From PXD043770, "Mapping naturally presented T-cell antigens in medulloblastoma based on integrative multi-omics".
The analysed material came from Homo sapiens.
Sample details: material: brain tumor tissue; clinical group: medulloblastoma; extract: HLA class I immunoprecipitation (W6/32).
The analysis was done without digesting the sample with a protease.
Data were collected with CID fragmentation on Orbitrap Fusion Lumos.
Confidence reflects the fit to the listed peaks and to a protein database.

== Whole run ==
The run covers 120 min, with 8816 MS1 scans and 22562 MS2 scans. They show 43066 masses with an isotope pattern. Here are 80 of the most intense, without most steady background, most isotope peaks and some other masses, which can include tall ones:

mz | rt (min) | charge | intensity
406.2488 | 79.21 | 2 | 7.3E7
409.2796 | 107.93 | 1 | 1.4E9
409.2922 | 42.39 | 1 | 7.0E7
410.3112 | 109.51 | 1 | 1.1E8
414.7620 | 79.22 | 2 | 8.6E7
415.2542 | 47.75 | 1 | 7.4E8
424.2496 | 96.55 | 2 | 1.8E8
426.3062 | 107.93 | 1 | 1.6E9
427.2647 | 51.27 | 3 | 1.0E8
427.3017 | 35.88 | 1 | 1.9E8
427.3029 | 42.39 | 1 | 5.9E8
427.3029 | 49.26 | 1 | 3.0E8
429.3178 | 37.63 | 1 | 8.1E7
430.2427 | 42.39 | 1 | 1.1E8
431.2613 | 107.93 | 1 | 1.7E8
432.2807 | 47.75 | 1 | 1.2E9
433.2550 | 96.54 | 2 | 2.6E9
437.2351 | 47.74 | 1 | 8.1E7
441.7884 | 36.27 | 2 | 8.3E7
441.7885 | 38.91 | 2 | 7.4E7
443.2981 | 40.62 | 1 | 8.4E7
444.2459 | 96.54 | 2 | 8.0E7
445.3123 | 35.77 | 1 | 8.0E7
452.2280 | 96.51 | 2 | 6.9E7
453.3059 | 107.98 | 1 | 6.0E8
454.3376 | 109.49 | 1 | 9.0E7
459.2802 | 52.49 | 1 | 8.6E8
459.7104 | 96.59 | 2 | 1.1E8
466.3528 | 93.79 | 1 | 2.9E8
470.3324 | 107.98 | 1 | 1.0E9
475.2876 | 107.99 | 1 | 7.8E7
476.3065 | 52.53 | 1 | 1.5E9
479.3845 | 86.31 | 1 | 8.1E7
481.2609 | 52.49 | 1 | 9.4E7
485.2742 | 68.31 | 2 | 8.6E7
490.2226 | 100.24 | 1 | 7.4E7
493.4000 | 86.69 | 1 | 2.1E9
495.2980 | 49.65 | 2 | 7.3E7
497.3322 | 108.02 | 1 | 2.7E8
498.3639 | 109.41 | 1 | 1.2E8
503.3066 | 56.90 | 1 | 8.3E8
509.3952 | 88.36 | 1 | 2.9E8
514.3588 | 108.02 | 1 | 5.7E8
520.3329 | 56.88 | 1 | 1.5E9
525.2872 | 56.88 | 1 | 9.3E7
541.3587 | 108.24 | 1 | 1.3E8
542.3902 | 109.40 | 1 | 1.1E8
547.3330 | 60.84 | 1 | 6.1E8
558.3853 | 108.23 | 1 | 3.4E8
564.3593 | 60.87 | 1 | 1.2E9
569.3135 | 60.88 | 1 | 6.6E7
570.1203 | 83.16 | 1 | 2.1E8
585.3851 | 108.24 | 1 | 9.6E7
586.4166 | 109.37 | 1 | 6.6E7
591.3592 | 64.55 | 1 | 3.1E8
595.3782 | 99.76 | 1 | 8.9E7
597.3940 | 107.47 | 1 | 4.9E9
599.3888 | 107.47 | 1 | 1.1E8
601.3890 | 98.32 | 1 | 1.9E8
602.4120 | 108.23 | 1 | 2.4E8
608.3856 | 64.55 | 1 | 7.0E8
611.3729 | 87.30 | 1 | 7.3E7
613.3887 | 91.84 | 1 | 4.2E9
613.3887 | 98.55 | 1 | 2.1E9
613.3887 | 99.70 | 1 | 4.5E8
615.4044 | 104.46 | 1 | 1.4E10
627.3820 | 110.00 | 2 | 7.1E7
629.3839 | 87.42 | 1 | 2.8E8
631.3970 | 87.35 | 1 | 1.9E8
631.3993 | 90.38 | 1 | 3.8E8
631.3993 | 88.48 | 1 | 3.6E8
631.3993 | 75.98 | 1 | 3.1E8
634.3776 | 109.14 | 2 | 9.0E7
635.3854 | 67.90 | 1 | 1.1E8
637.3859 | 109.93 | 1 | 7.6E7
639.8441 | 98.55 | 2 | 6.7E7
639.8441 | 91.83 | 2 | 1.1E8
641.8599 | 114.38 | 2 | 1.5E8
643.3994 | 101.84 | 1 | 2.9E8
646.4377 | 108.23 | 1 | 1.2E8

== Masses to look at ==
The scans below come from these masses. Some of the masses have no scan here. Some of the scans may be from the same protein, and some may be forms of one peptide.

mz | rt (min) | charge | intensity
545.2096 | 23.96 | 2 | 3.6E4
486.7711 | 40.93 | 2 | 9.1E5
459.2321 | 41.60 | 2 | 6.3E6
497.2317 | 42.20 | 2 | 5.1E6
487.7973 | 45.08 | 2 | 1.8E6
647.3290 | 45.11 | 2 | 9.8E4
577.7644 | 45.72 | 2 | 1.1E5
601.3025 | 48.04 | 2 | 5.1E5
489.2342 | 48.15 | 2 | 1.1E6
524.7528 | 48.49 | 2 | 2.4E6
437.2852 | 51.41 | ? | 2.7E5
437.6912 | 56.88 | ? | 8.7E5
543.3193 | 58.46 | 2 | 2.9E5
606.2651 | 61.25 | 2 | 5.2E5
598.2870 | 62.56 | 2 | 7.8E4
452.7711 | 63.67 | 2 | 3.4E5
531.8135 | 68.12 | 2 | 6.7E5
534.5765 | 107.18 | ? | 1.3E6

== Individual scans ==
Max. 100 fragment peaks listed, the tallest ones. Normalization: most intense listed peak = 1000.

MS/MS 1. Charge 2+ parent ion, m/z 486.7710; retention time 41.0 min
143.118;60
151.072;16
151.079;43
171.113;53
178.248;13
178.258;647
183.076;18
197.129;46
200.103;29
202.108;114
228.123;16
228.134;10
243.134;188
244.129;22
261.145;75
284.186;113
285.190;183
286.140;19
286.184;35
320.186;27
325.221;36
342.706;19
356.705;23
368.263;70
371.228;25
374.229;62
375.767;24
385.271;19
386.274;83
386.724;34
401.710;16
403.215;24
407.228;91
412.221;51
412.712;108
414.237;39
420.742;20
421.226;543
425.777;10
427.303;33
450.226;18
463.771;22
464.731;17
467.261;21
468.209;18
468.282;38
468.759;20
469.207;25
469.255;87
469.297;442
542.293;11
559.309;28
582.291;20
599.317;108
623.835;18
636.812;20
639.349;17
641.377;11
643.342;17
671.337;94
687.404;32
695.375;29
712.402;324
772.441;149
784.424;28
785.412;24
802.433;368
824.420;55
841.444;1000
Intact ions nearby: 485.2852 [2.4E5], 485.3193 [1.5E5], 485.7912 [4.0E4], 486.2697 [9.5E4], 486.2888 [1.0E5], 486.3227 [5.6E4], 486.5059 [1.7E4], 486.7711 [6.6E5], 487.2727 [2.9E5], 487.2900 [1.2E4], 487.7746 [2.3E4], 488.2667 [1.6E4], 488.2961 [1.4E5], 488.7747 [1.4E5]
Suggested sequence: AVDKANLEI, 99%
Source protein: HLA class II histocompatibility antigen, DR alpha chain (HLA-DRA, P01903)
Fragment assignments:
143.118 → a2
171.113 → b2
228.134 → internal NL
243.134 → y2-H2O
244.129 → internal DK
261.145 → y2
286.140 → b3
356.705 → b7^2+
374.229 → y3
412.221 → b8-H2O^2+
412.712 → b8-NH3^2+
414.237 → b4
421.226 → b8^2+
467.261 → b5-H2O
559.309 → y5
582.291 → b6-NH3
599.317 → b6
687.404 → y6
695.375 → b7-NH3
712.402 → b7
784.424 → y7-H2O
785.412 → y7-NH3
802.433 → y7
824.420 → b8-NH3
841.444 → b8

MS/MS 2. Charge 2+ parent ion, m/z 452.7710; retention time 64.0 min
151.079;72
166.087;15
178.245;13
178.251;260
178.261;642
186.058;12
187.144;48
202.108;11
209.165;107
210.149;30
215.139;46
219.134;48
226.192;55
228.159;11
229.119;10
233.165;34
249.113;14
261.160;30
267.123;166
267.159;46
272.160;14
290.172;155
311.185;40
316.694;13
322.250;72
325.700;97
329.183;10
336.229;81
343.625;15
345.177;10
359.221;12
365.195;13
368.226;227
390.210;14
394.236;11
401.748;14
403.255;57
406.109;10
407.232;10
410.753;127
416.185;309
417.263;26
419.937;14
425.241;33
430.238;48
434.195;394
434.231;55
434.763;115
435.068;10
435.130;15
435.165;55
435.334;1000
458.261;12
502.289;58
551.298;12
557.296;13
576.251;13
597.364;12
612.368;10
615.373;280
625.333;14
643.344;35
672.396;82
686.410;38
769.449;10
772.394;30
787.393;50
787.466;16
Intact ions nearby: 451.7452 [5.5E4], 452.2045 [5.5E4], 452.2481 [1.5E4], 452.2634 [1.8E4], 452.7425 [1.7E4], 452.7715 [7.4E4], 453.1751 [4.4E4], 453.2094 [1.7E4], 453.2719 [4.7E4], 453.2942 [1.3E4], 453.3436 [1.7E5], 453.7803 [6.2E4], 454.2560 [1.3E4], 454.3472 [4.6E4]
Suggested sequence: TLSTVIATV, 98%
Source protein: Atrophin-1 (ATN1, P54259)
Fragment assignments:
187.144 → a2
215.139 → b2
219.134 → y2
272.160 → y3-H2O
290.172 → y3
403.255 → y4
502.289 → b5
597.364 → b6-H2O
615.373 → b6
672.396 → y7-H2O
686.410 → b7
769.449 → b8-H2O

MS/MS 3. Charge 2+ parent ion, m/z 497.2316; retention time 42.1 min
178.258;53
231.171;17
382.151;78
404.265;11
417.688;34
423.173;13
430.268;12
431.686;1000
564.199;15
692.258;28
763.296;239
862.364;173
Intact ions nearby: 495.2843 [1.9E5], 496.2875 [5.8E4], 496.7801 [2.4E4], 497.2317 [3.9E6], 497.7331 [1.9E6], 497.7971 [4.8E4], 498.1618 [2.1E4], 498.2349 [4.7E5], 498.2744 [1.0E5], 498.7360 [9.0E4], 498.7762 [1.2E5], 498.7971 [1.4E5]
Suggested sequence: M(ox)ESAEQAVL, 99%
Source protein: Drebrin (DBN1, Q16643)
Fragment assignments:
231.171 → y2
430.268 → y4
564.199 → b5
692.258 → b6
763.296 → b7
862.364 → b8

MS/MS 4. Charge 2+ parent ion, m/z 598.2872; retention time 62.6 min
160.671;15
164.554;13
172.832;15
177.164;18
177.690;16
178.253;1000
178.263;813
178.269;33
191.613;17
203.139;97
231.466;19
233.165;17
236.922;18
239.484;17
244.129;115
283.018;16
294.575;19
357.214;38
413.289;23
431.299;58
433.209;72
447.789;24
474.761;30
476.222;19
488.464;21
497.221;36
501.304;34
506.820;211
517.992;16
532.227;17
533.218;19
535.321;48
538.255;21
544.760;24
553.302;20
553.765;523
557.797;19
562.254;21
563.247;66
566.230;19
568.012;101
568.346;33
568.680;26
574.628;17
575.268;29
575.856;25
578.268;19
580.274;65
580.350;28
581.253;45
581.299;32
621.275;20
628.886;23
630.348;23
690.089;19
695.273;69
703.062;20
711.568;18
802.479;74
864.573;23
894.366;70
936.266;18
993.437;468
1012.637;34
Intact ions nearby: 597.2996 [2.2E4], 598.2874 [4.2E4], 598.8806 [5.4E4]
Suggested sequence: FMESAEQAVLA, 90%
Source protein: Drebrin (DBN1, Q16643)
Fragment assignments:
203.139 → y2
501.304 → y5
566.230 → b5
630.348 → y6
695.273 → b6
894.366 → b8
993.437 → b9

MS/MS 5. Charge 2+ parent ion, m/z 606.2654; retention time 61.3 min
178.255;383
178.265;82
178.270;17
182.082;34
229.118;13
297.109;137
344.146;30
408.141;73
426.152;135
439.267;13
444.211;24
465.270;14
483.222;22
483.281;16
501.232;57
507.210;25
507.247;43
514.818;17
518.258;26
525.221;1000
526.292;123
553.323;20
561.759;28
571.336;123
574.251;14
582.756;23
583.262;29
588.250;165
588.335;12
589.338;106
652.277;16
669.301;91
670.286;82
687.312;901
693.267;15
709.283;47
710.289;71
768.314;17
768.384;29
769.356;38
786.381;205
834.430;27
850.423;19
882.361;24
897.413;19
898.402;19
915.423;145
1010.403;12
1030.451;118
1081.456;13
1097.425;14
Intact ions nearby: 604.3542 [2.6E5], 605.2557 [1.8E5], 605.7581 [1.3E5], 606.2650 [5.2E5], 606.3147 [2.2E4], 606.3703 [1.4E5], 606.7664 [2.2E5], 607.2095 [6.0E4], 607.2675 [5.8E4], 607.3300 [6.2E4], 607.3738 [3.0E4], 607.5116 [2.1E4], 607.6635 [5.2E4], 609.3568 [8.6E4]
Suggested sequence: ISENGWVEDY, 99%
Source protein: E3 ubiquitin-protein ligase CHIP (STUB1, Q9UNE7)
Fragment assignments:
182.082 → y1
229.118 → internal VE
297.109 → y2
344.146 → internal VED
408.141 → y3-H2O
426.152 → y3
444.211 → b4
483.222 → b5-H2O
501.232 → b5
507.210 → y4-H2O
525.221 → y4
669.301 → b6-H2O
670.286 → b6-NH3
687.312 → b6
769.356 → b7-NH3
786.381 → b7
882.361 → y7
897.413 → b8-H2O
898.402 → b8-NH3
915.423 → b8
1030.451 → b9

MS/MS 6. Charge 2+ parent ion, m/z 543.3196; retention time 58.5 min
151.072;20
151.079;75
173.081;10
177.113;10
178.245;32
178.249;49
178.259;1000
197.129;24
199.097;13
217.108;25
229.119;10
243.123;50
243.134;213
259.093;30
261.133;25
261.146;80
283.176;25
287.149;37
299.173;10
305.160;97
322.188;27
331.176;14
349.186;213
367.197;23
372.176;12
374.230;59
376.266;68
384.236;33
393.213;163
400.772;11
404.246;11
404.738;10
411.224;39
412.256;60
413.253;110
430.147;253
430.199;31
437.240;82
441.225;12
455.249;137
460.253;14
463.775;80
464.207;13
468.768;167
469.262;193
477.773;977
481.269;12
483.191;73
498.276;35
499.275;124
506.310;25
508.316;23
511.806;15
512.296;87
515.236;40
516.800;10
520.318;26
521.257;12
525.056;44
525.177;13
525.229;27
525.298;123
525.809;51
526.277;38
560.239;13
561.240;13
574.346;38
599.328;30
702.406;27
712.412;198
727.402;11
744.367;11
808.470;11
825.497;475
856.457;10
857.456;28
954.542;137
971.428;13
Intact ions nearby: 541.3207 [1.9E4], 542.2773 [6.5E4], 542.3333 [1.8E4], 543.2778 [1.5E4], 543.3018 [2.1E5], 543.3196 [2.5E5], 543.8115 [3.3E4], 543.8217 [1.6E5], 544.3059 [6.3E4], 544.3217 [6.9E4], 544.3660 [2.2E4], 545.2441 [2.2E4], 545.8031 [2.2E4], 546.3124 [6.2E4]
Suggested sequence: RQVQSLLEL, 99%
Source protein: 1-phosphatidylinositol 4,5-bisphosphate phosphodiesterase beta-3 (PLCB3, Q01970)
Fragment assignments:
243.134 → y2-H2O
261.146 → y2
374.230 → y3
384.236 → b3
404.246 → b7-H2O^2+
404.738 → b7-NH3^2+
413.253 → b7^2+
468.768 → b8-H2O^2+
469.262 → b8-NH3^2+
477.773 → b8^2+
512.296 → b4
574.346 → y5
599.328 → b5
702.406 → y6
712.412 → b6
808.470 → b7-NH3
825.497 → b7
954.542 → b8

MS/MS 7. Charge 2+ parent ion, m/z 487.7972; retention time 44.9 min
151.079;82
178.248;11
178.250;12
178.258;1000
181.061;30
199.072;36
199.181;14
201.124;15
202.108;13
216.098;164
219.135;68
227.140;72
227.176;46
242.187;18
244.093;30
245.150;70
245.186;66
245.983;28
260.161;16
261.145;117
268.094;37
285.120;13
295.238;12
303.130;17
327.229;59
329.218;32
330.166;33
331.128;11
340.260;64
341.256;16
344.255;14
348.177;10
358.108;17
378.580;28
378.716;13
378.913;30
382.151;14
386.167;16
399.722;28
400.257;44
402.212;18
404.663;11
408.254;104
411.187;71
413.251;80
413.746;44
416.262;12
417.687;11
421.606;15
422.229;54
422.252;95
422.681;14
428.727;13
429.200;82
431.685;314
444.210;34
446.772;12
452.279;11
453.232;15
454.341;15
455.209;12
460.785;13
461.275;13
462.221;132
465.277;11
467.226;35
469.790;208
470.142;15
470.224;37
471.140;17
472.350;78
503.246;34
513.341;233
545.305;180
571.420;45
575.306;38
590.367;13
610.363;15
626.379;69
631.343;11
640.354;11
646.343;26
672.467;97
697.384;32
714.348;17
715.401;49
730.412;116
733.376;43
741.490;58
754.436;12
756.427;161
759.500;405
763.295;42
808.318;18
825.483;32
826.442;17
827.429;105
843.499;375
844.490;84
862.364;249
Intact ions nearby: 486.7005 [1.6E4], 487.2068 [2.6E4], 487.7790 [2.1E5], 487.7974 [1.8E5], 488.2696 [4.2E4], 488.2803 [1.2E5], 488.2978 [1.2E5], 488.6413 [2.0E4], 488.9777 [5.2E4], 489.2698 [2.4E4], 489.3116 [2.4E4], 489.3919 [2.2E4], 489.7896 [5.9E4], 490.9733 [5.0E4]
Suggested sequence: SQSTVKVLI, 99%
Source protein: Interleukin enhancer-binding factor 2 (ILF2, Q12905)
Fragment assignments:
199.072 → b2-NH3
216.098 → b2
227.176 → y2-H2O
245.186 → y2
285.120 → b3-H2O
303.130 → b3
341.256 → internal KVL
344.255 → y3
386.167 → b4-H2O
413.251 → b8-H2O^2+
422.252 → b8^2+
454.341 → y4-H2O
472.350 → y4
503.246 → b5
571.420 → y5
631.343 → b6
672.467 → y6
730.412 → b7
741.490 → y7-H2O
759.500 → y7
825.483 → b8-H2O
843.499 → b8
Looks chimeric with: KLSALNESL/2 at m/z 487.78, with y2 219.135, b2 242.187, b3 329.218, y3 348.177, b4 400.257, y4 462.221, b5 513.341, y5 575.306, y6 646.343, y7 733.376, b7 756.427

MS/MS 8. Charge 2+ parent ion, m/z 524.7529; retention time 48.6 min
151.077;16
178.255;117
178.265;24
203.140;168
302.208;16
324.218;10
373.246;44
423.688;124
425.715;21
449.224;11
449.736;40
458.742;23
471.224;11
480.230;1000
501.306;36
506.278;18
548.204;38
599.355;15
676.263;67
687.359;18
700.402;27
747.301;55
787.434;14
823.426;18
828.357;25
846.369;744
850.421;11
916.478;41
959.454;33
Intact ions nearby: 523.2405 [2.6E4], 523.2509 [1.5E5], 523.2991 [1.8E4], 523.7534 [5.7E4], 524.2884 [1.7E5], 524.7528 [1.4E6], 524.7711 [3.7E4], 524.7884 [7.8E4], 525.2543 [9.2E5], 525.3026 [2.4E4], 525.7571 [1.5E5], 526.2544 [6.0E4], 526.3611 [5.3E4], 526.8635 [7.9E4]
Relative to scan 4, this peptide measures about 147.07 Da lighter. Shared peaks include scan 4's y2 and y5. Shifted by that mass: that scan's b6 to 548.204 (b5 here), b8 to 747.301 (b7 here), b9 to 846.369 (b8 here).
Suggested sequence: MESAEQAVLA, 99%
Source protein: Drebrin (DBN1, Q16643)
Fragment assignments:
203.140 → y2
302.208 → y3
373.246 → y4
501.306 → y5
548.204 → b5
676.263 → b6
747.301 → b7
828.357 → b8-H2O
846.369 → b8
959.454 → b9

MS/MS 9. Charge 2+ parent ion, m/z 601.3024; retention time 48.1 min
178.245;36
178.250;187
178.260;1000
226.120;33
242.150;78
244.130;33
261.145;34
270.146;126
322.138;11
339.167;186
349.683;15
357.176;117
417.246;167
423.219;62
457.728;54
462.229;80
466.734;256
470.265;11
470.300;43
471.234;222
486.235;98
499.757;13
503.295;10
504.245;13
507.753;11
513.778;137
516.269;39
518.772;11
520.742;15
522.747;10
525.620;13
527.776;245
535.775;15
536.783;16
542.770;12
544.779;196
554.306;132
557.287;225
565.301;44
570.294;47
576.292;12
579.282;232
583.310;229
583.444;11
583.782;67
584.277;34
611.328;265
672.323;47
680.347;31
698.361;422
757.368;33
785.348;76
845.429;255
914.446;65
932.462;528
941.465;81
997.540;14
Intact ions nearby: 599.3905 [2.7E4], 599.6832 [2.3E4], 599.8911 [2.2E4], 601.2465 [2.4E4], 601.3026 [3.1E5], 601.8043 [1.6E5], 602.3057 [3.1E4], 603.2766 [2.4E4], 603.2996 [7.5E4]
Suggested sequence: (ac)-AGVSFSGHRLE, 99%
Source protein: Drebrin (DBN1, Q16643)
Fragment assignments:
226.120 → internal GVS-H2O
242.150 → a3
244.130 → internal GVS
261.145 → y2
270.146 → b3
322.138 → internal SFS
339.167 → b4-H2O
349.683 → y6^2+
357.176 → b4
417.246 → y3
423.219 → y7^2+
457.728 → y8-H2O^2+
462.229 → b9-H2O^2+
466.734 → y8^2+
471.234 → b9^2+
486.235 → b5-H2O
504.245 → b5
507.753 → y9-NH3^2+
516.269 → y9^2+
518.772 → b10-H2O^2+
527.776 → b10^2+
535.775 → y10-H2O^2+
544.779 → y10^2+
554.306 → y4
611.328 → y5
680.347 → y6-H2O
698.361 → y6
845.429 → y7
914.446 → y8-H2O
932.462 → y8
941.465 → b9

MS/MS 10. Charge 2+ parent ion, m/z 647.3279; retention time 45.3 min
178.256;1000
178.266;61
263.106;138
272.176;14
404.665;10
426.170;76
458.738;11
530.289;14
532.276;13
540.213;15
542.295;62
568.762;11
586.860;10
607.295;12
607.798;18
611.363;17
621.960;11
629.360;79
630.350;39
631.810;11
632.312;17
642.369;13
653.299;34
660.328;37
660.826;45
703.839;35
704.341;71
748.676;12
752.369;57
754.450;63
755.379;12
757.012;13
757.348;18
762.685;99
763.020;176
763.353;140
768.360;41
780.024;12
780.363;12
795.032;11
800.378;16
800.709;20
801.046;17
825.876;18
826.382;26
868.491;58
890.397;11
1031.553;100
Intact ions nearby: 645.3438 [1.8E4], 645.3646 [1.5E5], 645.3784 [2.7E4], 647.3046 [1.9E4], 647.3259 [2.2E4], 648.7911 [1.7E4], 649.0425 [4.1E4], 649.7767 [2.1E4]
Suggested sequence: AKQDVVLNYPM(ox), 99%
Source protein: 116 kDa U5 small nuclear ribonucleoprotein component (EFTUD2, Q15029)
Fragment assignments:
263.106 → y2
426.170 → y3
540.213 → y4
542.295 → b5
653.299 → y5
752.369 → y6
754.450 → b7
868.491 → b8
1031.553 → b9

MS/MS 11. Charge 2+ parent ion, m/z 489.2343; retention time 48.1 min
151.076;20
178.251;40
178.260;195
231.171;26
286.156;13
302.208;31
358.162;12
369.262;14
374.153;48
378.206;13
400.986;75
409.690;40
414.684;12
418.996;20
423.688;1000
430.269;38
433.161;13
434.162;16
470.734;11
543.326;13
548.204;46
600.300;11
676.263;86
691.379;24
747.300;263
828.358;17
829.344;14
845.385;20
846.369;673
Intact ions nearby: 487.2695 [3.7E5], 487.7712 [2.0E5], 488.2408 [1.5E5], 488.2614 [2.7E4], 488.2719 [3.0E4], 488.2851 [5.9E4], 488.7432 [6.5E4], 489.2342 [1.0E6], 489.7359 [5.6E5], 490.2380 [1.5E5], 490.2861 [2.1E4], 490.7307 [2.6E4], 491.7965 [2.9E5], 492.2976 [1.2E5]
Relative to scan 3, the neutral mass is about 15.99 Da lighter. Recurring here: scan 3's y2 and y4. Shifted by that mass: that scan's b5 to 548.204, b6 to 676.263, b7 to 747.300, b8 to 846.369.
Suggested sequence: MESAEQAVL, 99%
Source protein: Drebrin (DBN1, Q16643)
Fragment assignments:
231.171 → y2
302.208 → y3
430.269 → y4
548.204 → b5
676.263 → b6
747.300 → b7
828.358 → b8-H2O
829.344 → b8-NH3
846.369 → b8

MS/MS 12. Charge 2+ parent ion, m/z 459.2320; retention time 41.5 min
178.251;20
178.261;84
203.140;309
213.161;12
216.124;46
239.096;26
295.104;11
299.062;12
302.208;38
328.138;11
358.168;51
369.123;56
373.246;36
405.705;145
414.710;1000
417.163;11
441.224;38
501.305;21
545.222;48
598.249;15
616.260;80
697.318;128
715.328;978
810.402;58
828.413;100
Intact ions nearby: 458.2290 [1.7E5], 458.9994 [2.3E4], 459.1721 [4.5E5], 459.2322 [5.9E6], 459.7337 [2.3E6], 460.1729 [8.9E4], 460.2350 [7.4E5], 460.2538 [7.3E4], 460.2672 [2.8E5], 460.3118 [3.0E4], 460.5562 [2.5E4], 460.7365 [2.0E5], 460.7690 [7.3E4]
Against scan 8, this peptide measures about 131.04 Da lighter. The peaks in common include that scan's y2, y3, y4 and y5. Shifted by that mass: that scan's b5 to 417.163 (b4 here), b6 to 545.222 (b5 here), b7 to 616.260 (b6 here), b8 to 715.328 (b7 here), b9 to 828.413 (b8 here).
Suggested sequence: ESAEQAVLA, 99%
Source protein: Drebrin (DBN1, Q16643)
Fragment assignments:
203.140 → y2
213.161 → internal VL
302.208 → y3
373.246 → y4
417.163 → b4
501.305 → y5
545.222 → b5
598.249 → b6-H2O
616.260 → b6
697.318 → b7-H2O
715.328 → b7
810.402 → b8-H2O
828.413 → b8

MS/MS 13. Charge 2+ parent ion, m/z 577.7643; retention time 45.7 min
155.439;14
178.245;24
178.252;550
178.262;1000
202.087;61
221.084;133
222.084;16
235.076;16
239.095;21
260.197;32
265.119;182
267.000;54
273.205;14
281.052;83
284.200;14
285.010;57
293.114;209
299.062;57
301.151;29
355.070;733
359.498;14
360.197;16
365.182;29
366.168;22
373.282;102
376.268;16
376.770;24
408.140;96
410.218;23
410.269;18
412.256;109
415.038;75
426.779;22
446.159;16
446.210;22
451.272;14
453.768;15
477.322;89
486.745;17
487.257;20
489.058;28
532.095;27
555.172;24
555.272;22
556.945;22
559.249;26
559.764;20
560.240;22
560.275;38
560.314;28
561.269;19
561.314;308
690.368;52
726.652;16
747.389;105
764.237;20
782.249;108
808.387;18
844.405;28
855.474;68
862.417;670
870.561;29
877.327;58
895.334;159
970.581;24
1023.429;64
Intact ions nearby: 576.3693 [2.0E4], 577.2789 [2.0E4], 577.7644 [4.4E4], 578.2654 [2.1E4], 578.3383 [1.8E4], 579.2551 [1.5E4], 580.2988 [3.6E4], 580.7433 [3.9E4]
Suggested sequence: YEDGSDDLKL, 99%
Source protein: Drebrin (DBN1, Q16643)
Fragment assignments:
260.197 → y2
265.119 → a2
293.114 → b2
373.282 → y3
408.140 → b3
690.368 → y6
747.389 → y7
764.237 → b7-H2O
782.249 → b7
844.405 → y8-H2O
862.417 → y8
877.327 → b8-H2O
895.334 → b8
1023.429 → b9

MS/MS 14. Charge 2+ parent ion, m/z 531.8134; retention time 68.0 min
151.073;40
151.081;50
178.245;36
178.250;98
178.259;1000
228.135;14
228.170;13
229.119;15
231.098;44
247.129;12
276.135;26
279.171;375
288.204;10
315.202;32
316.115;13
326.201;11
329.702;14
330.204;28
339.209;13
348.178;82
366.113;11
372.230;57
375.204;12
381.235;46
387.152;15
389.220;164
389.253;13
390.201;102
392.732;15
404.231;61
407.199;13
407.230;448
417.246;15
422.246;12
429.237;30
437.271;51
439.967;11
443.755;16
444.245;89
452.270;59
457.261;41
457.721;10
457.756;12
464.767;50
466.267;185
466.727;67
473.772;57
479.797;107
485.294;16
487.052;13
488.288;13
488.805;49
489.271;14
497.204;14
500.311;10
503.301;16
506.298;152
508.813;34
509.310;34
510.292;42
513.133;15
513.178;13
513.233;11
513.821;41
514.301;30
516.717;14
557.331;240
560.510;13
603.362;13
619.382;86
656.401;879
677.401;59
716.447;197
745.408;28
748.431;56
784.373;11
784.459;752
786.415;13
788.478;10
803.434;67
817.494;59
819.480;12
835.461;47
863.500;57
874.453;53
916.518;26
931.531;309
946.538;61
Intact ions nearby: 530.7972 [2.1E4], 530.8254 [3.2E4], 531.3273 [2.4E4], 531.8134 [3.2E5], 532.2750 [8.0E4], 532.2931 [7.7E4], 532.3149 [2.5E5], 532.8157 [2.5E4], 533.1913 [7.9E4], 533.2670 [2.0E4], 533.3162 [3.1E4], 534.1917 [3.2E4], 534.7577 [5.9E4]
Suggested sequence: KVSELVQFL, 98%
Source protein: Non-structural maintenance of chromosomes element 3 homolog (NSMCE3, Q96MG7)
Fragment assignments:
228.135 → internal VQ
228.170 → b2
276.135 → internal QF
279.171 → y2
315.202 → b3
375.204 → internal VQF
389.220 → y3-H2O
390.201 → y3-NH3
392.732 → b7^2+
407.230 → y3
429.237 → internal VSEL
444.245 → b4
457.261 → b8-H2O^2+
457.756 → b8-NH3^2+
466.267 → b8^2+
488.288 → y4-H2O
489.271 → y4-NH3
506.298 → y4
557.331 → b5
619.382 → y5
656.401 → b6
748.431 → y6
784.459 → b7
835.461 → y7
916.518 → y8-H2O
931.531 → b8
Looks chimeric with: SLFRVITEV/2 at m/z 532.31, with y2 247.129, y3 348.178, b5 603.362, b6 716.447, b7 817.494, y7 863.500, b8 946.538

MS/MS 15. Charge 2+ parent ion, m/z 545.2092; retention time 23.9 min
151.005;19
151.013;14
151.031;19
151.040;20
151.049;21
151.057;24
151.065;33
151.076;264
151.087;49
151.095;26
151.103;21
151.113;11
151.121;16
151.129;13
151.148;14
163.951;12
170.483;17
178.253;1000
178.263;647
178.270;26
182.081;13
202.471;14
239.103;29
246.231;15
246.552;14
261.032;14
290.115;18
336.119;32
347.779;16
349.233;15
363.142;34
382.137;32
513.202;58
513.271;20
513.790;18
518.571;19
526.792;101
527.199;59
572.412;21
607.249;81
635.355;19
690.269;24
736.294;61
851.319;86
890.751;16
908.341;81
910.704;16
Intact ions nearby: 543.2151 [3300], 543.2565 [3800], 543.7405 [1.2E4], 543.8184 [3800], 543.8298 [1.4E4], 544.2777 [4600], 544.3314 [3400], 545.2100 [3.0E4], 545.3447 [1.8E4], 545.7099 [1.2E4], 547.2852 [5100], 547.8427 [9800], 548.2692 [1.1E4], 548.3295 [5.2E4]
Suggested sequence: DEHPQEDGY, 90%
Source protein: Unconventional myosin-IXb (MYO9B, Q13459)
Fragment assignments:
182.081 → y1
239.103 → y2
336.119 → y3-H2O
382.137 → b3
607.249 → b5
690.269 → y6-H2O
736.294 → b6
851.319 → b7
908.341 → b8

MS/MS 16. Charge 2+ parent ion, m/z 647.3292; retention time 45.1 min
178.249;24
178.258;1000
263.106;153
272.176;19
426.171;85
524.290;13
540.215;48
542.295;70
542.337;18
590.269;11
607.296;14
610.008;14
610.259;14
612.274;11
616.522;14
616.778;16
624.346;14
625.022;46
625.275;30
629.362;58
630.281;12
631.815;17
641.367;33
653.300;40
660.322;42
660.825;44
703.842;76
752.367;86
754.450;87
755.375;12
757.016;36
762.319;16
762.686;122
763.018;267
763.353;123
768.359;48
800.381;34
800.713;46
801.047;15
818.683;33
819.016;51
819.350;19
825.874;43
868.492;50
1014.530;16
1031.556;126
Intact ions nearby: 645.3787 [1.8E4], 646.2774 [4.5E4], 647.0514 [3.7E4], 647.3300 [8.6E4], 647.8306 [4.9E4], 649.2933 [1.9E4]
Same precursor as scan 10 and at about the same time. Recurring here: scan 10's b7, b8, b9, y2, y3, y4, y5 and y6.
Suggested sequence: AKQDVVLNYPM(ox), 99%
Source protein: 116 kDa U5 small nuclear ribonucleoprotein component (EFTUD2, Q15029)
Fragment assignments:
263.106 → y2
426.171 → y3
524.290 → b5-H2O
540.215 → y4
542.295 → b5
641.367 → b6
653.300 → y5
752.367 → y6
754.450 → b7
868.492 → b8
1014.530 → b9-NH3
1031.556 → b9

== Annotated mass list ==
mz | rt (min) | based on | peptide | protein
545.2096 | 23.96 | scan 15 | DEHPQEDGY | MYO9B
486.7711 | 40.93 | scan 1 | AVDKANLEI | HLA-DRA
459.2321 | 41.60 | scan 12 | ESAEQAVLA | DBN1
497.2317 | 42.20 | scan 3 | M(ox)ESAEQAVL | DBN1
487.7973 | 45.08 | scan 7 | SQSTVKVLI | ILF2
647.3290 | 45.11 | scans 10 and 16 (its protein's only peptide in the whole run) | AKQDVVLNYPM(ox) | EFTUD2 (rests on one peptide)
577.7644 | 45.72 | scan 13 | YEDGSDDLKL | DBN1
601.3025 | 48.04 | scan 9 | (ac)-AGVSFSGHRLE | DBN1
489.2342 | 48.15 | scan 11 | MESAEQAVL | DBN1
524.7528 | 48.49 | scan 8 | MESAEQAVLA | DBN1
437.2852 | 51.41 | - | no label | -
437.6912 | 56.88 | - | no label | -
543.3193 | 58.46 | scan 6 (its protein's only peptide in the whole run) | RQVQSLLEL | PLCB3 (rests on one peptide)
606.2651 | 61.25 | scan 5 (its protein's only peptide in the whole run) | ISENGWVEDY | STUB1 (rests on one peptide)
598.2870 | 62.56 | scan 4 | FMESAEQAVLA | DBN1
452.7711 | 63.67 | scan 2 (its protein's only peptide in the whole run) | TLSTVIATV | ATN1 (rests on one peptide)
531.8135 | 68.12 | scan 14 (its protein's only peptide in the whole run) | KVSELVQFL | NSMCE3 (rests on one peptide)
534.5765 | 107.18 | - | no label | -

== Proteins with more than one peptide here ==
- Scans 3, 4, 8, 9, 11, 12 and 13: 6 peptides of Drebrin (DBN1, Q16643). These scans cover residues 2-12, 34-43 and 423-433 of its 649 residues.